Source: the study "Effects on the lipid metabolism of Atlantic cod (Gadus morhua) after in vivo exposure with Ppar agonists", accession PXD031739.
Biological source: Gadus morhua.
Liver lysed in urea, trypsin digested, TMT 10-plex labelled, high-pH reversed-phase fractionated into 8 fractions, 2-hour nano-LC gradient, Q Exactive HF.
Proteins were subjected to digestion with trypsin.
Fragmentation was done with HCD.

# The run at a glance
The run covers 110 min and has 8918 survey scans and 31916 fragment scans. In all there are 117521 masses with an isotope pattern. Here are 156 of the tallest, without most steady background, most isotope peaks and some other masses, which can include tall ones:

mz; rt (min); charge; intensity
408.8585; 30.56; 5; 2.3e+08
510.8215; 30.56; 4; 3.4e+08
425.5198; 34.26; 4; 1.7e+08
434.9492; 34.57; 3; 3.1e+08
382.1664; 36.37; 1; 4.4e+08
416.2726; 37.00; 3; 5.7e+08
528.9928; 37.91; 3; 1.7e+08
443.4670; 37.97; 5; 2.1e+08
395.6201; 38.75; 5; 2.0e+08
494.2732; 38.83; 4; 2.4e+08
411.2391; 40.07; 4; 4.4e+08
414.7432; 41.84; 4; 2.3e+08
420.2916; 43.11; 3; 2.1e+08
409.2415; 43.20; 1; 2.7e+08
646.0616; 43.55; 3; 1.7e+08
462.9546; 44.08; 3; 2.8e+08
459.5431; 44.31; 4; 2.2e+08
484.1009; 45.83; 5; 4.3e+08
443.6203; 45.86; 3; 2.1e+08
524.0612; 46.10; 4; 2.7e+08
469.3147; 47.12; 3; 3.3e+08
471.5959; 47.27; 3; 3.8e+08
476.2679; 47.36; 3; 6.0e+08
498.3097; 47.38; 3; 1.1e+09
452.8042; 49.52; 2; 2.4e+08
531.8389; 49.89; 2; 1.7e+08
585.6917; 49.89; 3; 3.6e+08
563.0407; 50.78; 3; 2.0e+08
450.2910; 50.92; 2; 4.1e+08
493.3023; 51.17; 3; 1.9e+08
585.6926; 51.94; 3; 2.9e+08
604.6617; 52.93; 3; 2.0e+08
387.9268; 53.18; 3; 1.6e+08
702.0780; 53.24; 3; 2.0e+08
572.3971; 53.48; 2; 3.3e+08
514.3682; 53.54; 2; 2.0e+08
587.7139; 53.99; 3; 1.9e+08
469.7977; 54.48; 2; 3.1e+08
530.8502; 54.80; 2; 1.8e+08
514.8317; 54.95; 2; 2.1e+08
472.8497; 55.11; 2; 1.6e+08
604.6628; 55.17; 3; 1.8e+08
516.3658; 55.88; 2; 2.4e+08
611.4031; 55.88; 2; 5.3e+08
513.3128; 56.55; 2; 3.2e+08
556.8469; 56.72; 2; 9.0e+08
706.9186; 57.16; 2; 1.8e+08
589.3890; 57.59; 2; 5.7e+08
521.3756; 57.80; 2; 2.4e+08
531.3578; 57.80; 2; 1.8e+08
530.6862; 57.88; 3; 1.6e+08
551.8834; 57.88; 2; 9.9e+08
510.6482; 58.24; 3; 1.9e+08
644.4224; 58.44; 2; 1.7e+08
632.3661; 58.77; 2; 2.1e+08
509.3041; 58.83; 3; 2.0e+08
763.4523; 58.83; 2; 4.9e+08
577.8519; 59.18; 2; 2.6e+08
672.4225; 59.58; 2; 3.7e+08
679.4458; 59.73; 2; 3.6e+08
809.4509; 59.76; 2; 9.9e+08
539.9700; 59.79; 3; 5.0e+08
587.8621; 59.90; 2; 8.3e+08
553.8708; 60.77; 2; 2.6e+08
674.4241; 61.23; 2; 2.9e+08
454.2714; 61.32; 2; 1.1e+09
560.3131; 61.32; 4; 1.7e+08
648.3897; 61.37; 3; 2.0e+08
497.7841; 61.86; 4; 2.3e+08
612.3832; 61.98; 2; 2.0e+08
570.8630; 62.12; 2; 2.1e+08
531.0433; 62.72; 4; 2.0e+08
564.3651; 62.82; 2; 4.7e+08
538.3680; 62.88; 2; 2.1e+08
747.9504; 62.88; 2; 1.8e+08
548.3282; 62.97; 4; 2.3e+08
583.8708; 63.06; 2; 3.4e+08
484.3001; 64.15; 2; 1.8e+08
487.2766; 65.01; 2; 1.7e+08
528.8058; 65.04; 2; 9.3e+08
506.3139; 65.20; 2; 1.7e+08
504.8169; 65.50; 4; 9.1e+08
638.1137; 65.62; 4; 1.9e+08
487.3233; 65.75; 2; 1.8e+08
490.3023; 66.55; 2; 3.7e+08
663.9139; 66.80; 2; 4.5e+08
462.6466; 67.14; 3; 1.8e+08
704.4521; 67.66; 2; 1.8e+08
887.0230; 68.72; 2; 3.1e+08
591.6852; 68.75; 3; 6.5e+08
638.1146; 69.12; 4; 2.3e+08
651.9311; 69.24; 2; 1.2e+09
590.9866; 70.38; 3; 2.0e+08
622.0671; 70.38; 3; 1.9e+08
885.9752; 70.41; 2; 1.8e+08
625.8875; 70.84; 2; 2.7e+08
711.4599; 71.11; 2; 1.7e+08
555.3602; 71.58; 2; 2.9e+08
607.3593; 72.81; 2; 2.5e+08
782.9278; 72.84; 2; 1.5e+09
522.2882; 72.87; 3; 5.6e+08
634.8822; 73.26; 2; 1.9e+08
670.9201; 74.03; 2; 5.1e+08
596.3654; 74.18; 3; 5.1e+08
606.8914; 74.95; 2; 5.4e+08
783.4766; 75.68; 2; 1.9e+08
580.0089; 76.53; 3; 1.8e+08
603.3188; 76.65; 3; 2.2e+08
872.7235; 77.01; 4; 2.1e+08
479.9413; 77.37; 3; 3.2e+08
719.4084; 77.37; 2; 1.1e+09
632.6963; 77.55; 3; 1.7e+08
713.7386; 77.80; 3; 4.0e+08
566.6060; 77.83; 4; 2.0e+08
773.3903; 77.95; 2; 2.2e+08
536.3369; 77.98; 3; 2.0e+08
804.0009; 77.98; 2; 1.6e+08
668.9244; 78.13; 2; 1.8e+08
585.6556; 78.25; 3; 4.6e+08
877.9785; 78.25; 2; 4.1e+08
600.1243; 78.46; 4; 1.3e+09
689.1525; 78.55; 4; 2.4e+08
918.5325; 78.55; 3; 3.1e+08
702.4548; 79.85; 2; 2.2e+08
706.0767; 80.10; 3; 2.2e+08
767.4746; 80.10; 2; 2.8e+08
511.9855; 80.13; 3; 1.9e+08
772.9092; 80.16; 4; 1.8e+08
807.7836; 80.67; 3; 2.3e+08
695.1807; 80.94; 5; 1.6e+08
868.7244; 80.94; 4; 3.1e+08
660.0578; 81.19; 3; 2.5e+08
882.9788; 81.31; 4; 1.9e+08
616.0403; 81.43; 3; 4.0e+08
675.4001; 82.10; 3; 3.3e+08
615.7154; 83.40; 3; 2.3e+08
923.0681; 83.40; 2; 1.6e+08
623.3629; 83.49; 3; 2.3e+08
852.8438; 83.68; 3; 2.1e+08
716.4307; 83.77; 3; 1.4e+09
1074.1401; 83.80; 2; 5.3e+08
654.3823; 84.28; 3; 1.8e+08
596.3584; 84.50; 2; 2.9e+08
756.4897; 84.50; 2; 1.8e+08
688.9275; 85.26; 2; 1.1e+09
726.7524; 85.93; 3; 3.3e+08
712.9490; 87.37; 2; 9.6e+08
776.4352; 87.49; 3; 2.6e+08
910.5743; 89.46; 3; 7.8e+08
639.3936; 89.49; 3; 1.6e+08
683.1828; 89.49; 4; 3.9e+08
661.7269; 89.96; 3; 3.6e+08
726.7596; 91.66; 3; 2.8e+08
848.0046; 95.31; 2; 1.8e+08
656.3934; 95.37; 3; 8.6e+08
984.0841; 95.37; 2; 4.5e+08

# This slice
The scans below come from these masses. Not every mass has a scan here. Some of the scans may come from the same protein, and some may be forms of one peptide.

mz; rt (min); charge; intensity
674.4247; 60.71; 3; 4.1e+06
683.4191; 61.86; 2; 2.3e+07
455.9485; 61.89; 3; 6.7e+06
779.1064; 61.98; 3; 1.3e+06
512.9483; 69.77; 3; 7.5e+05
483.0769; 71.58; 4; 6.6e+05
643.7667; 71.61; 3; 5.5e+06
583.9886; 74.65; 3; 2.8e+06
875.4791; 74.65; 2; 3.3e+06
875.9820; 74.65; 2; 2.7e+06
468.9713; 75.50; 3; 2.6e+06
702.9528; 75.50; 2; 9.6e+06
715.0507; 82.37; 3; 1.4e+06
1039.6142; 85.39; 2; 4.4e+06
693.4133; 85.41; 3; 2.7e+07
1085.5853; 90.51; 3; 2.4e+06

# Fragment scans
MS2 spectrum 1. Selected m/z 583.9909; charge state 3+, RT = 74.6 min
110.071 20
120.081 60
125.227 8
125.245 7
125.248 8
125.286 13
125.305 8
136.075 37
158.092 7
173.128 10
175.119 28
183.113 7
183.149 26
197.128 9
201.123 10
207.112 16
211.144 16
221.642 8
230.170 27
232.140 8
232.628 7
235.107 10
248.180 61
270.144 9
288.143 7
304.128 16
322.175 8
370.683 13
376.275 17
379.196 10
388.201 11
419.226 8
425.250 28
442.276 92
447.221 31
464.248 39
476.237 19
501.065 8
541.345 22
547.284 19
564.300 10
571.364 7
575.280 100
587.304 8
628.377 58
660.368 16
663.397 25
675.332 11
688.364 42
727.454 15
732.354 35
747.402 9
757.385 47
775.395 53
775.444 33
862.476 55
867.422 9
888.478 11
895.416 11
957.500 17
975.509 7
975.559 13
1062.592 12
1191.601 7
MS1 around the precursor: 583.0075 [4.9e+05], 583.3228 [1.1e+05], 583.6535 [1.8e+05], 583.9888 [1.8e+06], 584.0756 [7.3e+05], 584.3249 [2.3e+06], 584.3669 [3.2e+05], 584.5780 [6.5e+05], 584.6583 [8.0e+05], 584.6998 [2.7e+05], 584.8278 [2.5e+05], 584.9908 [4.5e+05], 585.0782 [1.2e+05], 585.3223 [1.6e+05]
Assignments: 175.12 is y1 +R | 232.14 is y2 +G | 442.28 is y4 +PI | 221.64 is y4++ | 541.35 is y5 +V | 628.38 is y6 +S | 775.44 is y7 +F | 862.48 is y8 +S | 975.56 is y9 +L | 1062.59 is y10 +S | 447.22 is b2 +[+229.1629]-GC[+57.0215] | 575.28 is b3 +Q | 688.36 is b4 +L | 775.40 is b5 +S | 888.48 is b6 +L | 975.51 is b7 +S | 158.09 is y1-NH3 | 425.25 is y4-NH3 | 757.39 is b5-H2O | 957.50 is b7-H2O | 1191.60 is b9-H2O | 419.23 is a2 | 547.28 is a3 | 660.37 is a4 | 747.40 is a5 | 173.13 is int. LS-CO | 183.11 is int. LS-H2O | 183.15 is int. PI-CO | 197.13 is int. VP | 201.12 is int. LS | 207.11 is int. SF-CO | 211.14 is int. PI | 235.11 is int. SF | 120.08 is Imm-F | 230.17 is tag ion
Candidate peptides: {"[+229.1629]-GC[+57.0215]QLSLSFSVPIGR": "high"}
Source protein: Kynureninase (kynu, A0A8C5BKU8)

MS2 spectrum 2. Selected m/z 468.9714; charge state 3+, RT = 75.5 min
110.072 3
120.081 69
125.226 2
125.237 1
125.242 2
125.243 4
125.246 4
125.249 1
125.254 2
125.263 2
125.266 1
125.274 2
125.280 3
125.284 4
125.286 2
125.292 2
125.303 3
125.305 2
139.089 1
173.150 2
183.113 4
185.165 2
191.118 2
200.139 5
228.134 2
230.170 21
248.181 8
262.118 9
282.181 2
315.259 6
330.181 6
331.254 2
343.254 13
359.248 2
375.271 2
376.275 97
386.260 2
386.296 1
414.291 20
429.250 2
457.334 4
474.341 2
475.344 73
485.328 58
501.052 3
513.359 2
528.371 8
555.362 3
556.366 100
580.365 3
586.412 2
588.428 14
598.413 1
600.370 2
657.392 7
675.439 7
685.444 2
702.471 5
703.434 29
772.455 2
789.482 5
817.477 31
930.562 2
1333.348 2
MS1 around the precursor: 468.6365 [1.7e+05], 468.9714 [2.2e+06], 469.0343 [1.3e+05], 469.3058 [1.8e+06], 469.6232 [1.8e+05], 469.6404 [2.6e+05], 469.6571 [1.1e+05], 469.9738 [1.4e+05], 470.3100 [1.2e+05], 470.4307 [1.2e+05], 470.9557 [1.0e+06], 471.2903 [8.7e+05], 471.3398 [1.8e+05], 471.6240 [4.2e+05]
Assignments: 376.28 is y1 +K[+229.1629] | 475.34 is y2 +V | 588.43 is y3 +L | 702.47 is y4 +N | 343.25 is b1 +[+229.1629]-L | 414.29 is b2 +A | 485.33 is b3 +A | 556.37 is b4 +A | 703.43 is b5 +F | 817.48 is b6 +N | 930.56 is b7 +L | 359.25 is y1-NH3 | 685.44 is y4-NH3 | 315.26 is a1 | 386.30 is a2 | 457.33 is a3 | 528.37 is a4 | 675.44 is a5 | 789.48 is a6 | 200.14 is int. NL-CO | 228.13 is int. NL | 262.12 is int. FN | 120.08 is Imm-F | 230.17 is tag ion
Candidate peptides: {"[+229.1629]-LAAAFNLVK[+229.1629]": "high"}
Source protein: ATP-dependent 6-phosphofructokinase (pfkla, A0A8C5AIX3)

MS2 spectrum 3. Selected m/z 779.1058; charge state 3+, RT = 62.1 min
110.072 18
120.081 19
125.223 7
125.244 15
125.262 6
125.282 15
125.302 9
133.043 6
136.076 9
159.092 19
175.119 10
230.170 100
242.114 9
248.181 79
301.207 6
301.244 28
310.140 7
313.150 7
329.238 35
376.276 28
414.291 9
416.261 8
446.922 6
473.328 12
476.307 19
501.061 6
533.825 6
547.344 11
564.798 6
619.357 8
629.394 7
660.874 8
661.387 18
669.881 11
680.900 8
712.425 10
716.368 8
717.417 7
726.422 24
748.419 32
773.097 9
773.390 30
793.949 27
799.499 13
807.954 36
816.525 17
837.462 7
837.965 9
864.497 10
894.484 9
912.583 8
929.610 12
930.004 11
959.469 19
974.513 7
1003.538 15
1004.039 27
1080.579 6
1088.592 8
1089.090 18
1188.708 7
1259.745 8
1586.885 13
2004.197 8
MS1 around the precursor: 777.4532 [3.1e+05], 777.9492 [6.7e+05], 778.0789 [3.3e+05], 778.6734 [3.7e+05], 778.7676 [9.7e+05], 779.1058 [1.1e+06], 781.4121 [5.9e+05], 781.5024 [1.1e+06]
Assignments: 376.28 is y1 +K[+229.1629] | 816.53 is y5 | 929.61 is y6 +L | 1188.71 is y8 +C[+57.0215]V | 1259.75 is y9 +A | 680.90 is y10++ +T | 1586.89 is y12 +PE | 793.95 is y12++ | 837.46 is y13++ +S | 894.48 is y14++ +N | 930.00 is y15++ +A | 1003.54 is y16++ +F | 329.24 is b1 +[+229.1629]-V | 476.31 is b2 +F | 547.34 is b3 +A | 661.39 is b4 +N | 748.42 is b5 +S | 974.51 is b7 +PE | 629.39 is y3-NH3 | 799.50 is y5-NH3 | 912.58 is y6-NH3 | 301.24 is a1 | 773.10 is p-NH3+++ | 120.08 is Imm-F | 133.04 is Imm-C(cam) | 230.17 is tag ion | 837.97 is y13++ 13C | 1004.04 is y16++ 13C
Candidate peptides: {"[+229.1629]-VFANSPETAC[+57.0215]VLGLNRK[+229.1629] selected as M+1": "high"}
Source protein: ATP-dependent 6-phosphofructokinase (pfkla, A0A8C5AIX3)

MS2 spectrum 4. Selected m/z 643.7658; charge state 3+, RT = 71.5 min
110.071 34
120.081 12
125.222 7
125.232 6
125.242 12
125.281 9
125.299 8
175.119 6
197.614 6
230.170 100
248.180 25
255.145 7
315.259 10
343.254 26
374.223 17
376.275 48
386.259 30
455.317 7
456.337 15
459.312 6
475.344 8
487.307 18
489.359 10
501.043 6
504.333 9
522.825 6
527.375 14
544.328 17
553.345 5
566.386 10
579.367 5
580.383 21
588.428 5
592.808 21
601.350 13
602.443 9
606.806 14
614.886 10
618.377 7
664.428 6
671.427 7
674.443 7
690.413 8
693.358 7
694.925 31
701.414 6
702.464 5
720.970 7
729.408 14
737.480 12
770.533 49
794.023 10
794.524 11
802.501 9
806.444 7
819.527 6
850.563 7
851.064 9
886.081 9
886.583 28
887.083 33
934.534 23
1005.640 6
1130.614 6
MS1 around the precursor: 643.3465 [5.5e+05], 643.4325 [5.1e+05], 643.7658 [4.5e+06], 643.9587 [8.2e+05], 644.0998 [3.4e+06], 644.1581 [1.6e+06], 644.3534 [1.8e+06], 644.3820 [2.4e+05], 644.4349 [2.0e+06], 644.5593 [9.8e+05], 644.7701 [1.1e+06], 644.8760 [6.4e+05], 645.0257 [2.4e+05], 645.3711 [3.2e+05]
Assignments: 376.28 is y1 +K[+229.1629] | 489.36 is y2 +I | 602.44 is y3 +L | 770.53 is y5 +PA | 737.48 is y9++ | 794.02 is y10++ +L | 343.25 is b1 +[+229.1629]-L | 456.34 is b2 +L | 527.38 is b3 +A | 674.44 is b4 +F | 802.50 is b5 +Q | 580.38 is b6++ +K[+229.1629] | 664.43 is b8++ +PA | 720.97 is b9++ +L | 315.26 is a1 | 120.08 is Imm-F | 230.17 is tag ion | 794.52 is y10++ 13C
Candidate peptides: {"[+229.1629]-LLAFQK[+229.1629]PALIK[+229.1629]": "high"}
Source protein: ATP-dependent 6-phosphofructokinase (pfkla, A0A8C5AIX3)

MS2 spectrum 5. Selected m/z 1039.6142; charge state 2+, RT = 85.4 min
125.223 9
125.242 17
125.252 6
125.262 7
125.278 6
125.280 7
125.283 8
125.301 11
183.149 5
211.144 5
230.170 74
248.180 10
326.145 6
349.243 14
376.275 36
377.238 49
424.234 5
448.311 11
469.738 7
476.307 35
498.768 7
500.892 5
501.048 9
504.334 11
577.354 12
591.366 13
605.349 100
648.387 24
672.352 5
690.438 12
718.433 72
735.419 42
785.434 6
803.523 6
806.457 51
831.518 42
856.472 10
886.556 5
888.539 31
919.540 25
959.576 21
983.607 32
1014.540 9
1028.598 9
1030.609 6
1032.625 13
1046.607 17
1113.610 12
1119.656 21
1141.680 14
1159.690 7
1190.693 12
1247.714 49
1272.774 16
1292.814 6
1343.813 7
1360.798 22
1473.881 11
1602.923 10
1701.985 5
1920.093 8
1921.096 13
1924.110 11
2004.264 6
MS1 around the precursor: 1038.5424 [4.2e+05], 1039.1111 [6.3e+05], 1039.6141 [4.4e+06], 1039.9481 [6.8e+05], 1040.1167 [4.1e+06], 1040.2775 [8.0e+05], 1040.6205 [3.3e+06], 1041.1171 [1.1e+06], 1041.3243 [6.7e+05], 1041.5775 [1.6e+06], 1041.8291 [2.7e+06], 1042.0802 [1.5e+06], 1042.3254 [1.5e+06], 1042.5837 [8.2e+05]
Assignments: 376.28 is y1 +K[+229.1629] | 504.33 is y2 +Q | 591.37 is y3 +S | 648.39 is y4 +G | 735.42 is y5 +S | 806.46 is y6 +A | 919.54 is y7 +I | 1032.63 is y8 +L | 1119.66 is y9 +S | 1190.69 is y10 +A | 1247.71 is y11 +G | 1360.80 is y12 +L | 1473.88 is y13 +L | 1602.92 is y14 +E | 1701.99 is y15 +V | 377.24 is b1 +[+229.1629]-F | 476.31 is b2 +V | 605.35 is b3 +E | 718.43 is b4 +L | 831.52 is b5 +L | 888.54 is b6 +G | 959.58 is b7 +A | 1046.61 is b8 +S | 1159.69 is b9 +L | 1272.77 is b10 +I | 1343.81 is b11 +A | 1028.60 is b8-H2O | 1141.68 is b9-H2O | 349.24 is a1 | 448.31 is a2 | 577.35 is a3 | 690.44 is a4 | 803.52 is a5 | 1030.61 is p-H2O++ | 230.17 is tag ion
Candidate peptides: {"[+229.1629]-FVELLGASLIASGSQK[+229.1629]": "high"}
Source protein: Kynureninase (kynu, A0A8C5BKU8)

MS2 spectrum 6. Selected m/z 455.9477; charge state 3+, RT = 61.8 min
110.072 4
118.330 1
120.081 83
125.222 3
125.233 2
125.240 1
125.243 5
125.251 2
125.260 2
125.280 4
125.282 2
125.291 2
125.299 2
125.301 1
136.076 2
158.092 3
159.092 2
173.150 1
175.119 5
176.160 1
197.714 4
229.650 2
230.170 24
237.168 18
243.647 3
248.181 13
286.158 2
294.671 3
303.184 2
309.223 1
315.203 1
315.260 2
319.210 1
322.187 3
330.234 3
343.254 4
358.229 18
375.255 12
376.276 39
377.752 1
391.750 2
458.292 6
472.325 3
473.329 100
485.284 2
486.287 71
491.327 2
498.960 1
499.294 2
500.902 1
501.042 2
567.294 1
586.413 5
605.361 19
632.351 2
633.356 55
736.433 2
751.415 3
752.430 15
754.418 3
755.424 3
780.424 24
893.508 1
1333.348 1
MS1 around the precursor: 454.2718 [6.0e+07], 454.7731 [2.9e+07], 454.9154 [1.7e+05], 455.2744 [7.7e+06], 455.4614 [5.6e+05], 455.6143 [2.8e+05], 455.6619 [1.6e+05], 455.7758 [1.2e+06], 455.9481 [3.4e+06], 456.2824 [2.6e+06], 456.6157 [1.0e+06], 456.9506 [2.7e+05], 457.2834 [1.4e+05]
Assignments: 376.28 is y1 +K[+229.1629] | 473.33 is y2 +P | 237.17 is y2++ | 586.41 is y3 +L | 358.23 is b1 +[+229.1629]-Q | 486.29 is b2 +Q | 633.36 is b3 +F | 780.42 is b4 +F | 893.51 is b5 +L | 330.23 is a1 | 458.29 is a2 | 605.36 is a3 | 752.43 is a4 | 120.08 is Imm-F | 230.17 is tag ion
Candidate peptides: {"[+229.1629]-QQFFLPK[+229.1629]": "high"}
Source protein: Kynureninase (kynu, A0A8C5BKU8)

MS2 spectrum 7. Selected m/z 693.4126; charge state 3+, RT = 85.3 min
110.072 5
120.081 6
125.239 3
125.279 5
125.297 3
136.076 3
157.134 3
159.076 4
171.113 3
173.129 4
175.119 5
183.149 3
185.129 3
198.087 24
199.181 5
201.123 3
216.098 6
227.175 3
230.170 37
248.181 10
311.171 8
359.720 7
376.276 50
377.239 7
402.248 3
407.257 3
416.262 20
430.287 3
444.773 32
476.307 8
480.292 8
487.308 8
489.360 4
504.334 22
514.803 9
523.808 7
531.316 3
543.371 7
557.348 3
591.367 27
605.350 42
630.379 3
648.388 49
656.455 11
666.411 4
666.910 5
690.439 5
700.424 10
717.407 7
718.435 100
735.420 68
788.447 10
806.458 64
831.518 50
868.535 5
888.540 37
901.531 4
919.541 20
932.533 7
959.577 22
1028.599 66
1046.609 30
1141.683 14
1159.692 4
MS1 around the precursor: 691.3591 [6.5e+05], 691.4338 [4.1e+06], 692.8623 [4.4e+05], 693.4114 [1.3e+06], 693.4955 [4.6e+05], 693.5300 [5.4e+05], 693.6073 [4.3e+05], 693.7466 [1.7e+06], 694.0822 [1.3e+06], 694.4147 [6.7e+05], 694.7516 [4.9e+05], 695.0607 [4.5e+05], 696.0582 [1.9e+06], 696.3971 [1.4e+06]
Same neutral mass as scan 5, in a different charge state and at about the same time. Shared peaks include scan 5's b9, y1, y2, y3, y4, y5, y6 and y7.
Assignments: 376.28 is y1 +K[+229.1629] | 504.33 is y2 +Q | 591.37 is y3 +S | 648.39 is y4 +G | 735.42 is y5 +S | 806.46 is y6 +A | 919.54 is y7 +I | 377.24 is b1 +[+229.1629]-F | 476.31 is b2 +V | 605.35 is b3 +E | 718.44 is b4 +L | 831.52 is b5 +L | 888.54 is b6 +G | 959.58 is b7 +A | 1046.61 is b8 +S | 1159.69 is b9 +L | 487.31 is y2-NH3 | 630.38 is y4-H2O | 717.41 is y5-H2O | 788.45 is y6-H2O | 901.53 is y7-H2O | 700.42 is b4-H2O | 1028.60 is b8-H2O | 1141.68 is b9-H2O | 690.44 is a4 | 157.13 is int. IA-CO | 159.08 is int. AS | 171.11 is int. LG | 173.13 is int. SL-CO | 185.13 is int. IA | 198.09 is int. SQ-H2O | 199.18 is int. LL-CO | 201.12 is int. SL | 216.10 is int. SQ | 227.18 is int. LL | 120.08 is Imm-F | 230.17 is tag ion
Candidate peptides: {"[+229.1629]-FVELLGASLIASGSQK[+229.1629]": "high"}
Source protein: Kynureninase (kynu, A0A8C5BKU8)

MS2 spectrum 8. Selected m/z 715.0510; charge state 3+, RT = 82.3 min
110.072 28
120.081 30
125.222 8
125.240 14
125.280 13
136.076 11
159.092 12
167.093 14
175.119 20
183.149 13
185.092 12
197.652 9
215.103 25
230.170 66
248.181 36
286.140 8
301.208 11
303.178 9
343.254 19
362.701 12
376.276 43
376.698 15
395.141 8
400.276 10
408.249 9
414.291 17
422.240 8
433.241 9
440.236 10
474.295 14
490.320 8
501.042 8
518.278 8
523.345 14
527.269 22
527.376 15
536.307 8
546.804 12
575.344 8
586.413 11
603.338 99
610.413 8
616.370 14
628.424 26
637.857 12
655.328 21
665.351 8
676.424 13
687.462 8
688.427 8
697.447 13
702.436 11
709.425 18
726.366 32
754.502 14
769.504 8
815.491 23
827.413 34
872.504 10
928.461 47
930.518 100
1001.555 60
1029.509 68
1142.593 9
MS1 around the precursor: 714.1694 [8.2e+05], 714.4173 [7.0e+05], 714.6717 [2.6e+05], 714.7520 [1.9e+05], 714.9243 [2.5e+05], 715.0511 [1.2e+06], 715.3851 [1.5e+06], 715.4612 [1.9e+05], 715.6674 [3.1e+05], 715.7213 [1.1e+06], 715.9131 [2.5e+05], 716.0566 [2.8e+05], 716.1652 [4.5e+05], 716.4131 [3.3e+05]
Assignments: 175.12 is y1 +R | 303.18 is y2 +Q | 440.24 is y3 +H | 527.27 is y4 +S | 655.33 is y5 +Q | 726.37 is y6 +A | 827.41 is y7 +T | 928.46 is y8 +T | 1029.51 is y9 +T | 1142.59 is y10 +I | 343.25 is b1 +[+229.1629]-I | 474.30 is b2 +M | 603.34 is b3 +E | 815.49 is b5 +IV | 930.52 is b6 +D | 1001.56 is b7 +A | 575.34 is a3 | 215.10 is int. VD | 286.14 is int. VDA | 110.07 is Imm-H | 230.17 is tag ion
Candidate peptides: {"[+229.1629]-IMEIVDAITTTAQSHQR": "high"}
Source protein: ATP-dependent 6-phosphofructokinase (pfkla, A0A8C5AIX3)

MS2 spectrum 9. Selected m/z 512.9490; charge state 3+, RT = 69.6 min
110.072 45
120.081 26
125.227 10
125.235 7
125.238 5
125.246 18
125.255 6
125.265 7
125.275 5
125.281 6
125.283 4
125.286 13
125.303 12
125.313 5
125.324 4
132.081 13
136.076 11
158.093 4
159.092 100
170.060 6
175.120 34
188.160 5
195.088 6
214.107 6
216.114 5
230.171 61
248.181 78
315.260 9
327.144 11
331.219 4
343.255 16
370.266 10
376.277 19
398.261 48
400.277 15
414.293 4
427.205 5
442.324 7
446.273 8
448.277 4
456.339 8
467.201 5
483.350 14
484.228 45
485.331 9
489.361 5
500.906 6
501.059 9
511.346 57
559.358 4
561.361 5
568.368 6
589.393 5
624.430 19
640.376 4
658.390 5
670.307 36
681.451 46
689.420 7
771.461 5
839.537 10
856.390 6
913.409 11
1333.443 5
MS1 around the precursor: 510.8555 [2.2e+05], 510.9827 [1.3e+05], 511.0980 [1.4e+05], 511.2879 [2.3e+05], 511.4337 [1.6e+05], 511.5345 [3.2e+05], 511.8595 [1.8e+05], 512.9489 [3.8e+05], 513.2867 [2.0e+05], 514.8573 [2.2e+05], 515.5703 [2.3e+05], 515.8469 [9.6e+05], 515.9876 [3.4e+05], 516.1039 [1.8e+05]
Assignments: 175.12 is y1 +R | 427.21 is y3 +HD | 214.11 is y3++ | 484.23 is y4 +G | 670.31 is y5 +W | 856.39 is y6 +W | 913.41 is y7 +G | 398.26 is b2 +[+229.1629]-PA | 511.35 is b3 +L | 624.43 is b4 +L | 681.45 is b5 +G | 158.09 is y1-NH3 | 467.20 is y4-NH3 | 327.14 is y5-NH3++ | 370.27 is a2 | 483.35 is a3 | 195.09 is int. GH | 110.07 is Imm-H | 159.09 is Imm-W | 230.17 is tag ion
Candidate peptides: {"[+229.1629]-PALLGWWGHDR": "high"}
Source protein: Kynureninase (kynu, A0A8C5BKU8)

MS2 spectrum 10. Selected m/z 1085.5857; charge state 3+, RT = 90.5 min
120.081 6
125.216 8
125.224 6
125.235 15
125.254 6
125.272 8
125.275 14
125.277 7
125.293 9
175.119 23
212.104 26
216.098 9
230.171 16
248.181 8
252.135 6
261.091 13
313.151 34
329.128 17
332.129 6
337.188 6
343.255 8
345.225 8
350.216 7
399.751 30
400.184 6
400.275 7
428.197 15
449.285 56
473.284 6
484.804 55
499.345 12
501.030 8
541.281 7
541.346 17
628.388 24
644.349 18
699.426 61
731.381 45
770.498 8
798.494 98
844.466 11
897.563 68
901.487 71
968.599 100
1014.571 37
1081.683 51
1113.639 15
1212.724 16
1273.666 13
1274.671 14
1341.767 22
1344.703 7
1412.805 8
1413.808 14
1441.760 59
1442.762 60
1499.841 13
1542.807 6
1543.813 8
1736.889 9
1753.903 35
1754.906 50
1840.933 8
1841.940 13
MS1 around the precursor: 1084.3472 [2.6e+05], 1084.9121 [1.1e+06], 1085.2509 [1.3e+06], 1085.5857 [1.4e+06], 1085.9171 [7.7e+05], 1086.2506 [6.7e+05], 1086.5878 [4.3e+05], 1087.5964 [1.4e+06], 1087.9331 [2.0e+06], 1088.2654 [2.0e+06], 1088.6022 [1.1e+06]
Assignments: 175.12 is y1 +R | 345.23 is y3 +AV | 473.28 is y4 +Q | 644.35 is y6 +GN | 731.38 is y7 +S | 844.47 is y8 +L | 901.49 is y9 +G | 1014.57 is y10 +I | 1113.64 is y11 +V | 1273.67 is y12 +C[+57.0215] | 1344.70 is y13 +A | 1441.76 is y14 +P | 1542.81 is y15 +T | 1753.90 is y17 +PN | 1840.93 is y18 +S | 343.26 is b1 +[+229.1629]-L | 400.28 is b2 +G | 499.35 is b3 +V | 628.39 is b4 +E | 699.43 is b5 +A | 798.49 is b6 +V | 897.56 is b7 +V | 968.60 is b8 +A | 1081.68 is b9 +L | 1212.72 is b10 +M | 1341.77 is b11 +E | 1412.81 is b12 +A | 1499.84 is b13 +S | 1736.89 is y17-NH3 | 770.50 is a6 | 212.10 is int. PN | 216.10 is int. NT | 261.09 is int. ME | 313.15 is int. PNT | 329.13 is int. PAC[+57.0215] | 332.13 is int. MEA | 400.18 is int. SPNT | 428.20 is int. PAC[+57.0215]V | 541.28 is int. PAC[+57.0215]VI | 230.17 is tag ion | 1274.67 is y12 13C | 1413.81 is b12 13C | 1442.76 is y14 13C | 1543.81 is y15 13C | 1754.91 is y17 13C | 1841.94 is y18 13C
Candidate peptides: {"[+229.1629]-LGVEAVVALMEASPNTPAC[+57.0215]VIGLSGNQAVR selected as M+2": "high"}
Source protein: ATP-dependent 6-phosphofructokinase (pfkla, A0A8C5AIX3)

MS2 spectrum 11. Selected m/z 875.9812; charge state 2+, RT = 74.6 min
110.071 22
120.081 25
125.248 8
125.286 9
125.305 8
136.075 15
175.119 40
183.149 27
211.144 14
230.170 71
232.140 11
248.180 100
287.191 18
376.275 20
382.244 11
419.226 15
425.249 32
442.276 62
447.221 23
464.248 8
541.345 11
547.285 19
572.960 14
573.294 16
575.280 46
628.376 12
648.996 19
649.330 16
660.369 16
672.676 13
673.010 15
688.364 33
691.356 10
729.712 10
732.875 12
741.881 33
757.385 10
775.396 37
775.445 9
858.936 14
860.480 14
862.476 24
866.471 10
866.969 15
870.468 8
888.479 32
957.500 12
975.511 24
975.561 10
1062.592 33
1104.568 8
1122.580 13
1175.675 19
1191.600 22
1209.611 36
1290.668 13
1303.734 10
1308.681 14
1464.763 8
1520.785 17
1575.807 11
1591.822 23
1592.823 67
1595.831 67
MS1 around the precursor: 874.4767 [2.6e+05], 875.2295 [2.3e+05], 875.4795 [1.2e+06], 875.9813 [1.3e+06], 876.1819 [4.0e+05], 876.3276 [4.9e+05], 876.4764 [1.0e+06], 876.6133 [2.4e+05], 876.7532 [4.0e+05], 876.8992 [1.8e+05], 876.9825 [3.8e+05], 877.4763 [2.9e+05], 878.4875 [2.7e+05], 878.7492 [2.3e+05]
Assignments: 175.12 is y1 +R | 232.14 is y2 +G | 442.28 is y4 +PI | 541.35 is y5 +V | 628.38 is y6 +S | 775.45 is y7 +F | 862.48 is y8 +S | 975.56 is y9 +L | 1062.59 is y10 +S | 1175.68 is y11 +L | 1303.73 is y12 +Q | 287.19 is b1 +[+229.1629]-G | 447.22 is b2 +C[+57.0215] | 575.28 is b3 +Q | 688.36 is b4 +L | 775.40 is b5 +S | 888.48 is b6 +L | 975.51 is b7 +S | 1122.58 is b8 +F | 1209.61 is b9 +S | 1308.68 is b10 +V | 425.25 is y4-NH3 | 757.39 is b5-H2O | 870.47 is b6-H2O | 957.50 is b7-H2O | 1104.57 is b8-H2O | 1191.60 is b9-H2O | 1290.67 is b10-H2O | 419.23 is a2 | 547.29 is a3 | 660.37 is a4 | 860.48 is a6 | 866.47 is p-H2O++ | 866.97 is p-NH3++ | 183.15 is int. PI-CO | 211.14 is int. PI | 120.08 is Imm-F | 230.17 is tag ion
Candidate peptides: {"[+229.1629]-GC[+57.0215]QLSLSFSVPIGR selected as M+1": "high"}
Source protein: Kynureninase (kynu, A0A8C5BKU8)

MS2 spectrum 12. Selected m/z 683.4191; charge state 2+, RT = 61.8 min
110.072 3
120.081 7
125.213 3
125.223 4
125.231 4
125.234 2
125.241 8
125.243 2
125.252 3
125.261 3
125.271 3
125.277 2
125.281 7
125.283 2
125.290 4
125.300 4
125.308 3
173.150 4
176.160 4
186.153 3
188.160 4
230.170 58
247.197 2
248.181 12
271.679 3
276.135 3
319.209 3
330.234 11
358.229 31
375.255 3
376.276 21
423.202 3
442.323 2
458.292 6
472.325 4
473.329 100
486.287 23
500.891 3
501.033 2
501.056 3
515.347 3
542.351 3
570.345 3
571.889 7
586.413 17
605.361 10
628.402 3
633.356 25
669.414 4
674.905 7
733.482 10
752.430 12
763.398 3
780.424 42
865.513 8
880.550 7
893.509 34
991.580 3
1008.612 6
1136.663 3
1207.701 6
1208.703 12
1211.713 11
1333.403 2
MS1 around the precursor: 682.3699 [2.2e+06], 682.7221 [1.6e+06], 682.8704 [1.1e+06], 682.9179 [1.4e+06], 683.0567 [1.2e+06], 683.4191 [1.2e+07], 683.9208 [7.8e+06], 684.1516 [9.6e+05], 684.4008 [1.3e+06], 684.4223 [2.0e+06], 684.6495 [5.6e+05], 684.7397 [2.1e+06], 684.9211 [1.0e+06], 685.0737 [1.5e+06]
Same neutral mass as scan 6, in a different charge state and at about the same time. Recurring here: scan 6's b1, b2, b3, b4, b5, y1, y2 and y3.
Assignments: 376.28 is y1 +K[+229.1629] | 473.33 is y2 +P | 586.41 is y3 +L | 733.48 is y4 +F | 880.55 is y5 +F | 1008.61 is y6 +Q | 358.23 is b1 +[+229.1629]-Q | 486.29 is b2 +Q | 633.36 is b3 +F | 780.42 is b4 +F | 893.51 is b5 +L | 991.58 is y6-NH3 | 763.40 is b4-NH3 | 330.23 is a1 | 458.29 is a2 | 605.36 is a3 | 752.43 is a4 | 865.51 is a5 | 674.91 is p-NH3++ | 276.14 is int. QF | 423.20 is int. QFF | 120.08 is Imm-F | 230.17 is tag ion
Candidate peptides: {"[+229.1629]-QQFFLPK[+229.1629]": "high"}
Source protein: Kynureninase (kynu, A0A8C5BKU8)

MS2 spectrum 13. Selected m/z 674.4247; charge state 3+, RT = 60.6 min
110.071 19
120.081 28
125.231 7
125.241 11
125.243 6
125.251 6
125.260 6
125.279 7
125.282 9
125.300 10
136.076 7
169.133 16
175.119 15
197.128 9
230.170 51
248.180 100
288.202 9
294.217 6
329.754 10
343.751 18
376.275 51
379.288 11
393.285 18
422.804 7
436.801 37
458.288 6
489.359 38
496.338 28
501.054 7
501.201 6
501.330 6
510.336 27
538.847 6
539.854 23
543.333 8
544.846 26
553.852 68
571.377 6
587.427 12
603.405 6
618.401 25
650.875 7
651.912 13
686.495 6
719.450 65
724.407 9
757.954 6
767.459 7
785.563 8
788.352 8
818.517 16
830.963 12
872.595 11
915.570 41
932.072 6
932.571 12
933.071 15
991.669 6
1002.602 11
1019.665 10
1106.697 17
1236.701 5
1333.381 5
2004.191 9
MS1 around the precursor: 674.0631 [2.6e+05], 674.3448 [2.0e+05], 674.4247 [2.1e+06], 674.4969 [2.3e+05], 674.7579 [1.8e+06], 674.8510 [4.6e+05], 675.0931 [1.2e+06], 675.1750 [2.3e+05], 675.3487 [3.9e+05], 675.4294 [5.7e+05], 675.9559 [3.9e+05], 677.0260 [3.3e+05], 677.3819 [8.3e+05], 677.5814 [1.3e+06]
Assignments: 376.28 is y1 +K[+229.1629] | 489.36 is y2 +L | 618.40 is y3 +E | 719.45 is y4 +T | 818.52 is y5 +V | 915.57 is y6 +P | 458.29 is y6++ | 1002.60 is y7 +S | 1236.70 is y9 +SF | 587.43 is b1 +[+229.1629]-K[+229.1629] | 294.22 is b1++ | 686.50 is b2 +V | 343.75 is b2++ | 785.56 is b3 +V | 393.29 is b3++ | 872.60 is b4 +S | 436.80 is b4++ | 1019.67 is b5 +F | 510.34 is b5++ | 1106.70 is b6 +S | 553.85 is b6++ | 651.91 is b8++ +PV | 501.33 is b5-H2O++ | 544.85 is b6-H2O++ | 757.95 is b10-H2O++ | 991.67 is a5 | 169.13 is int. PV-CO | 197.13 is int. PV | 120.08 is Imm-F | 230.17 is tag ion
Candidate peptides: {"[+229.1629]-K[+229.1629]VVSFSPVTELK[+229.1629]": "high"}
Source protein: ATP-dependent 6-phosphofructokinase (pfkla, A0A8C5AIX3)

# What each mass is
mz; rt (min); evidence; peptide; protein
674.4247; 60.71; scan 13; [+229.1629]-K[+229.1629]VVSFSPVTELK[+229.1629]; pfkla
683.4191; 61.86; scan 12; [+229.1629]-QQFFLPK[+229.1629]; kynu
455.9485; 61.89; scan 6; [+229.1629]-QQFFLPK[+229.1629]; kynu
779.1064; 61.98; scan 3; [+229.1629]-VFANSPETAC[+57.0215]VLGLNRK[+229.1629] selected as M+1; pfkla
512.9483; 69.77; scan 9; [+229.1629]-PALLGWWGHDR; kynu
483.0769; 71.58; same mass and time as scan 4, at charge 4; [+229.1629]-LLAFQK[+229.1629]PALIK[+229.1629]; pfkla
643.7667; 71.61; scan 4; [+229.1629]-LLAFQK[+229.1629]PALIK[+229.1629]; pfkla
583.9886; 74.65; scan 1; [+229.1629]-GC[+57.0215]QLSLSFSVPIGR; kynu
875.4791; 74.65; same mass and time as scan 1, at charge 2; [+229.1629]-GC[+57.0215]QLSLSFSVPIGR; kynu
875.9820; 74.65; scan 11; [+229.1629]-GC[+57.0215]QLSLSFSVPIGR selected as M+1; kynu
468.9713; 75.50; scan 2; [+229.1629]-LAAAFNLVK[+229.1629]; pfkla
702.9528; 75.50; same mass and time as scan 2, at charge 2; [+229.1629]-LAAAFNLVK[+229.1629]; pfkla
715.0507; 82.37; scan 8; [+229.1629]-IMEIVDAITTTAQSHQR; pfkla
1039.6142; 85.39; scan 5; [+229.1629]-FVELLGASLIASGSQK[+229.1629]; kynu
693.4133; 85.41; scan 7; [+229.1629]-FVELLGASLIASGSQK[+229.1629]; kynu
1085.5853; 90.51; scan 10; [+229.1629]-LGVEAVVALMEASPNTPAC[+57.0215]VIGLSGNQAVR selected as M+2; pfkla

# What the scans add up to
- Scans 1, 5, 6, 7, 9, 11 and 12: 4 peptides of Kynureninase (kynu, A0A8C5BKU8). These scans cover residues 43-49, 299-309, 399-412 and 449-464 of its 464 residues.
- Scans 2, 3, 4, 8, 10 and 13: 6 peptides of ATP-dependent 6-phosphofructokinase (pfkla, A0A8C5AIX3). These scans cover residues 99-107, 185-201, 316-345, 387-397 and 699-726 of its 780 residues.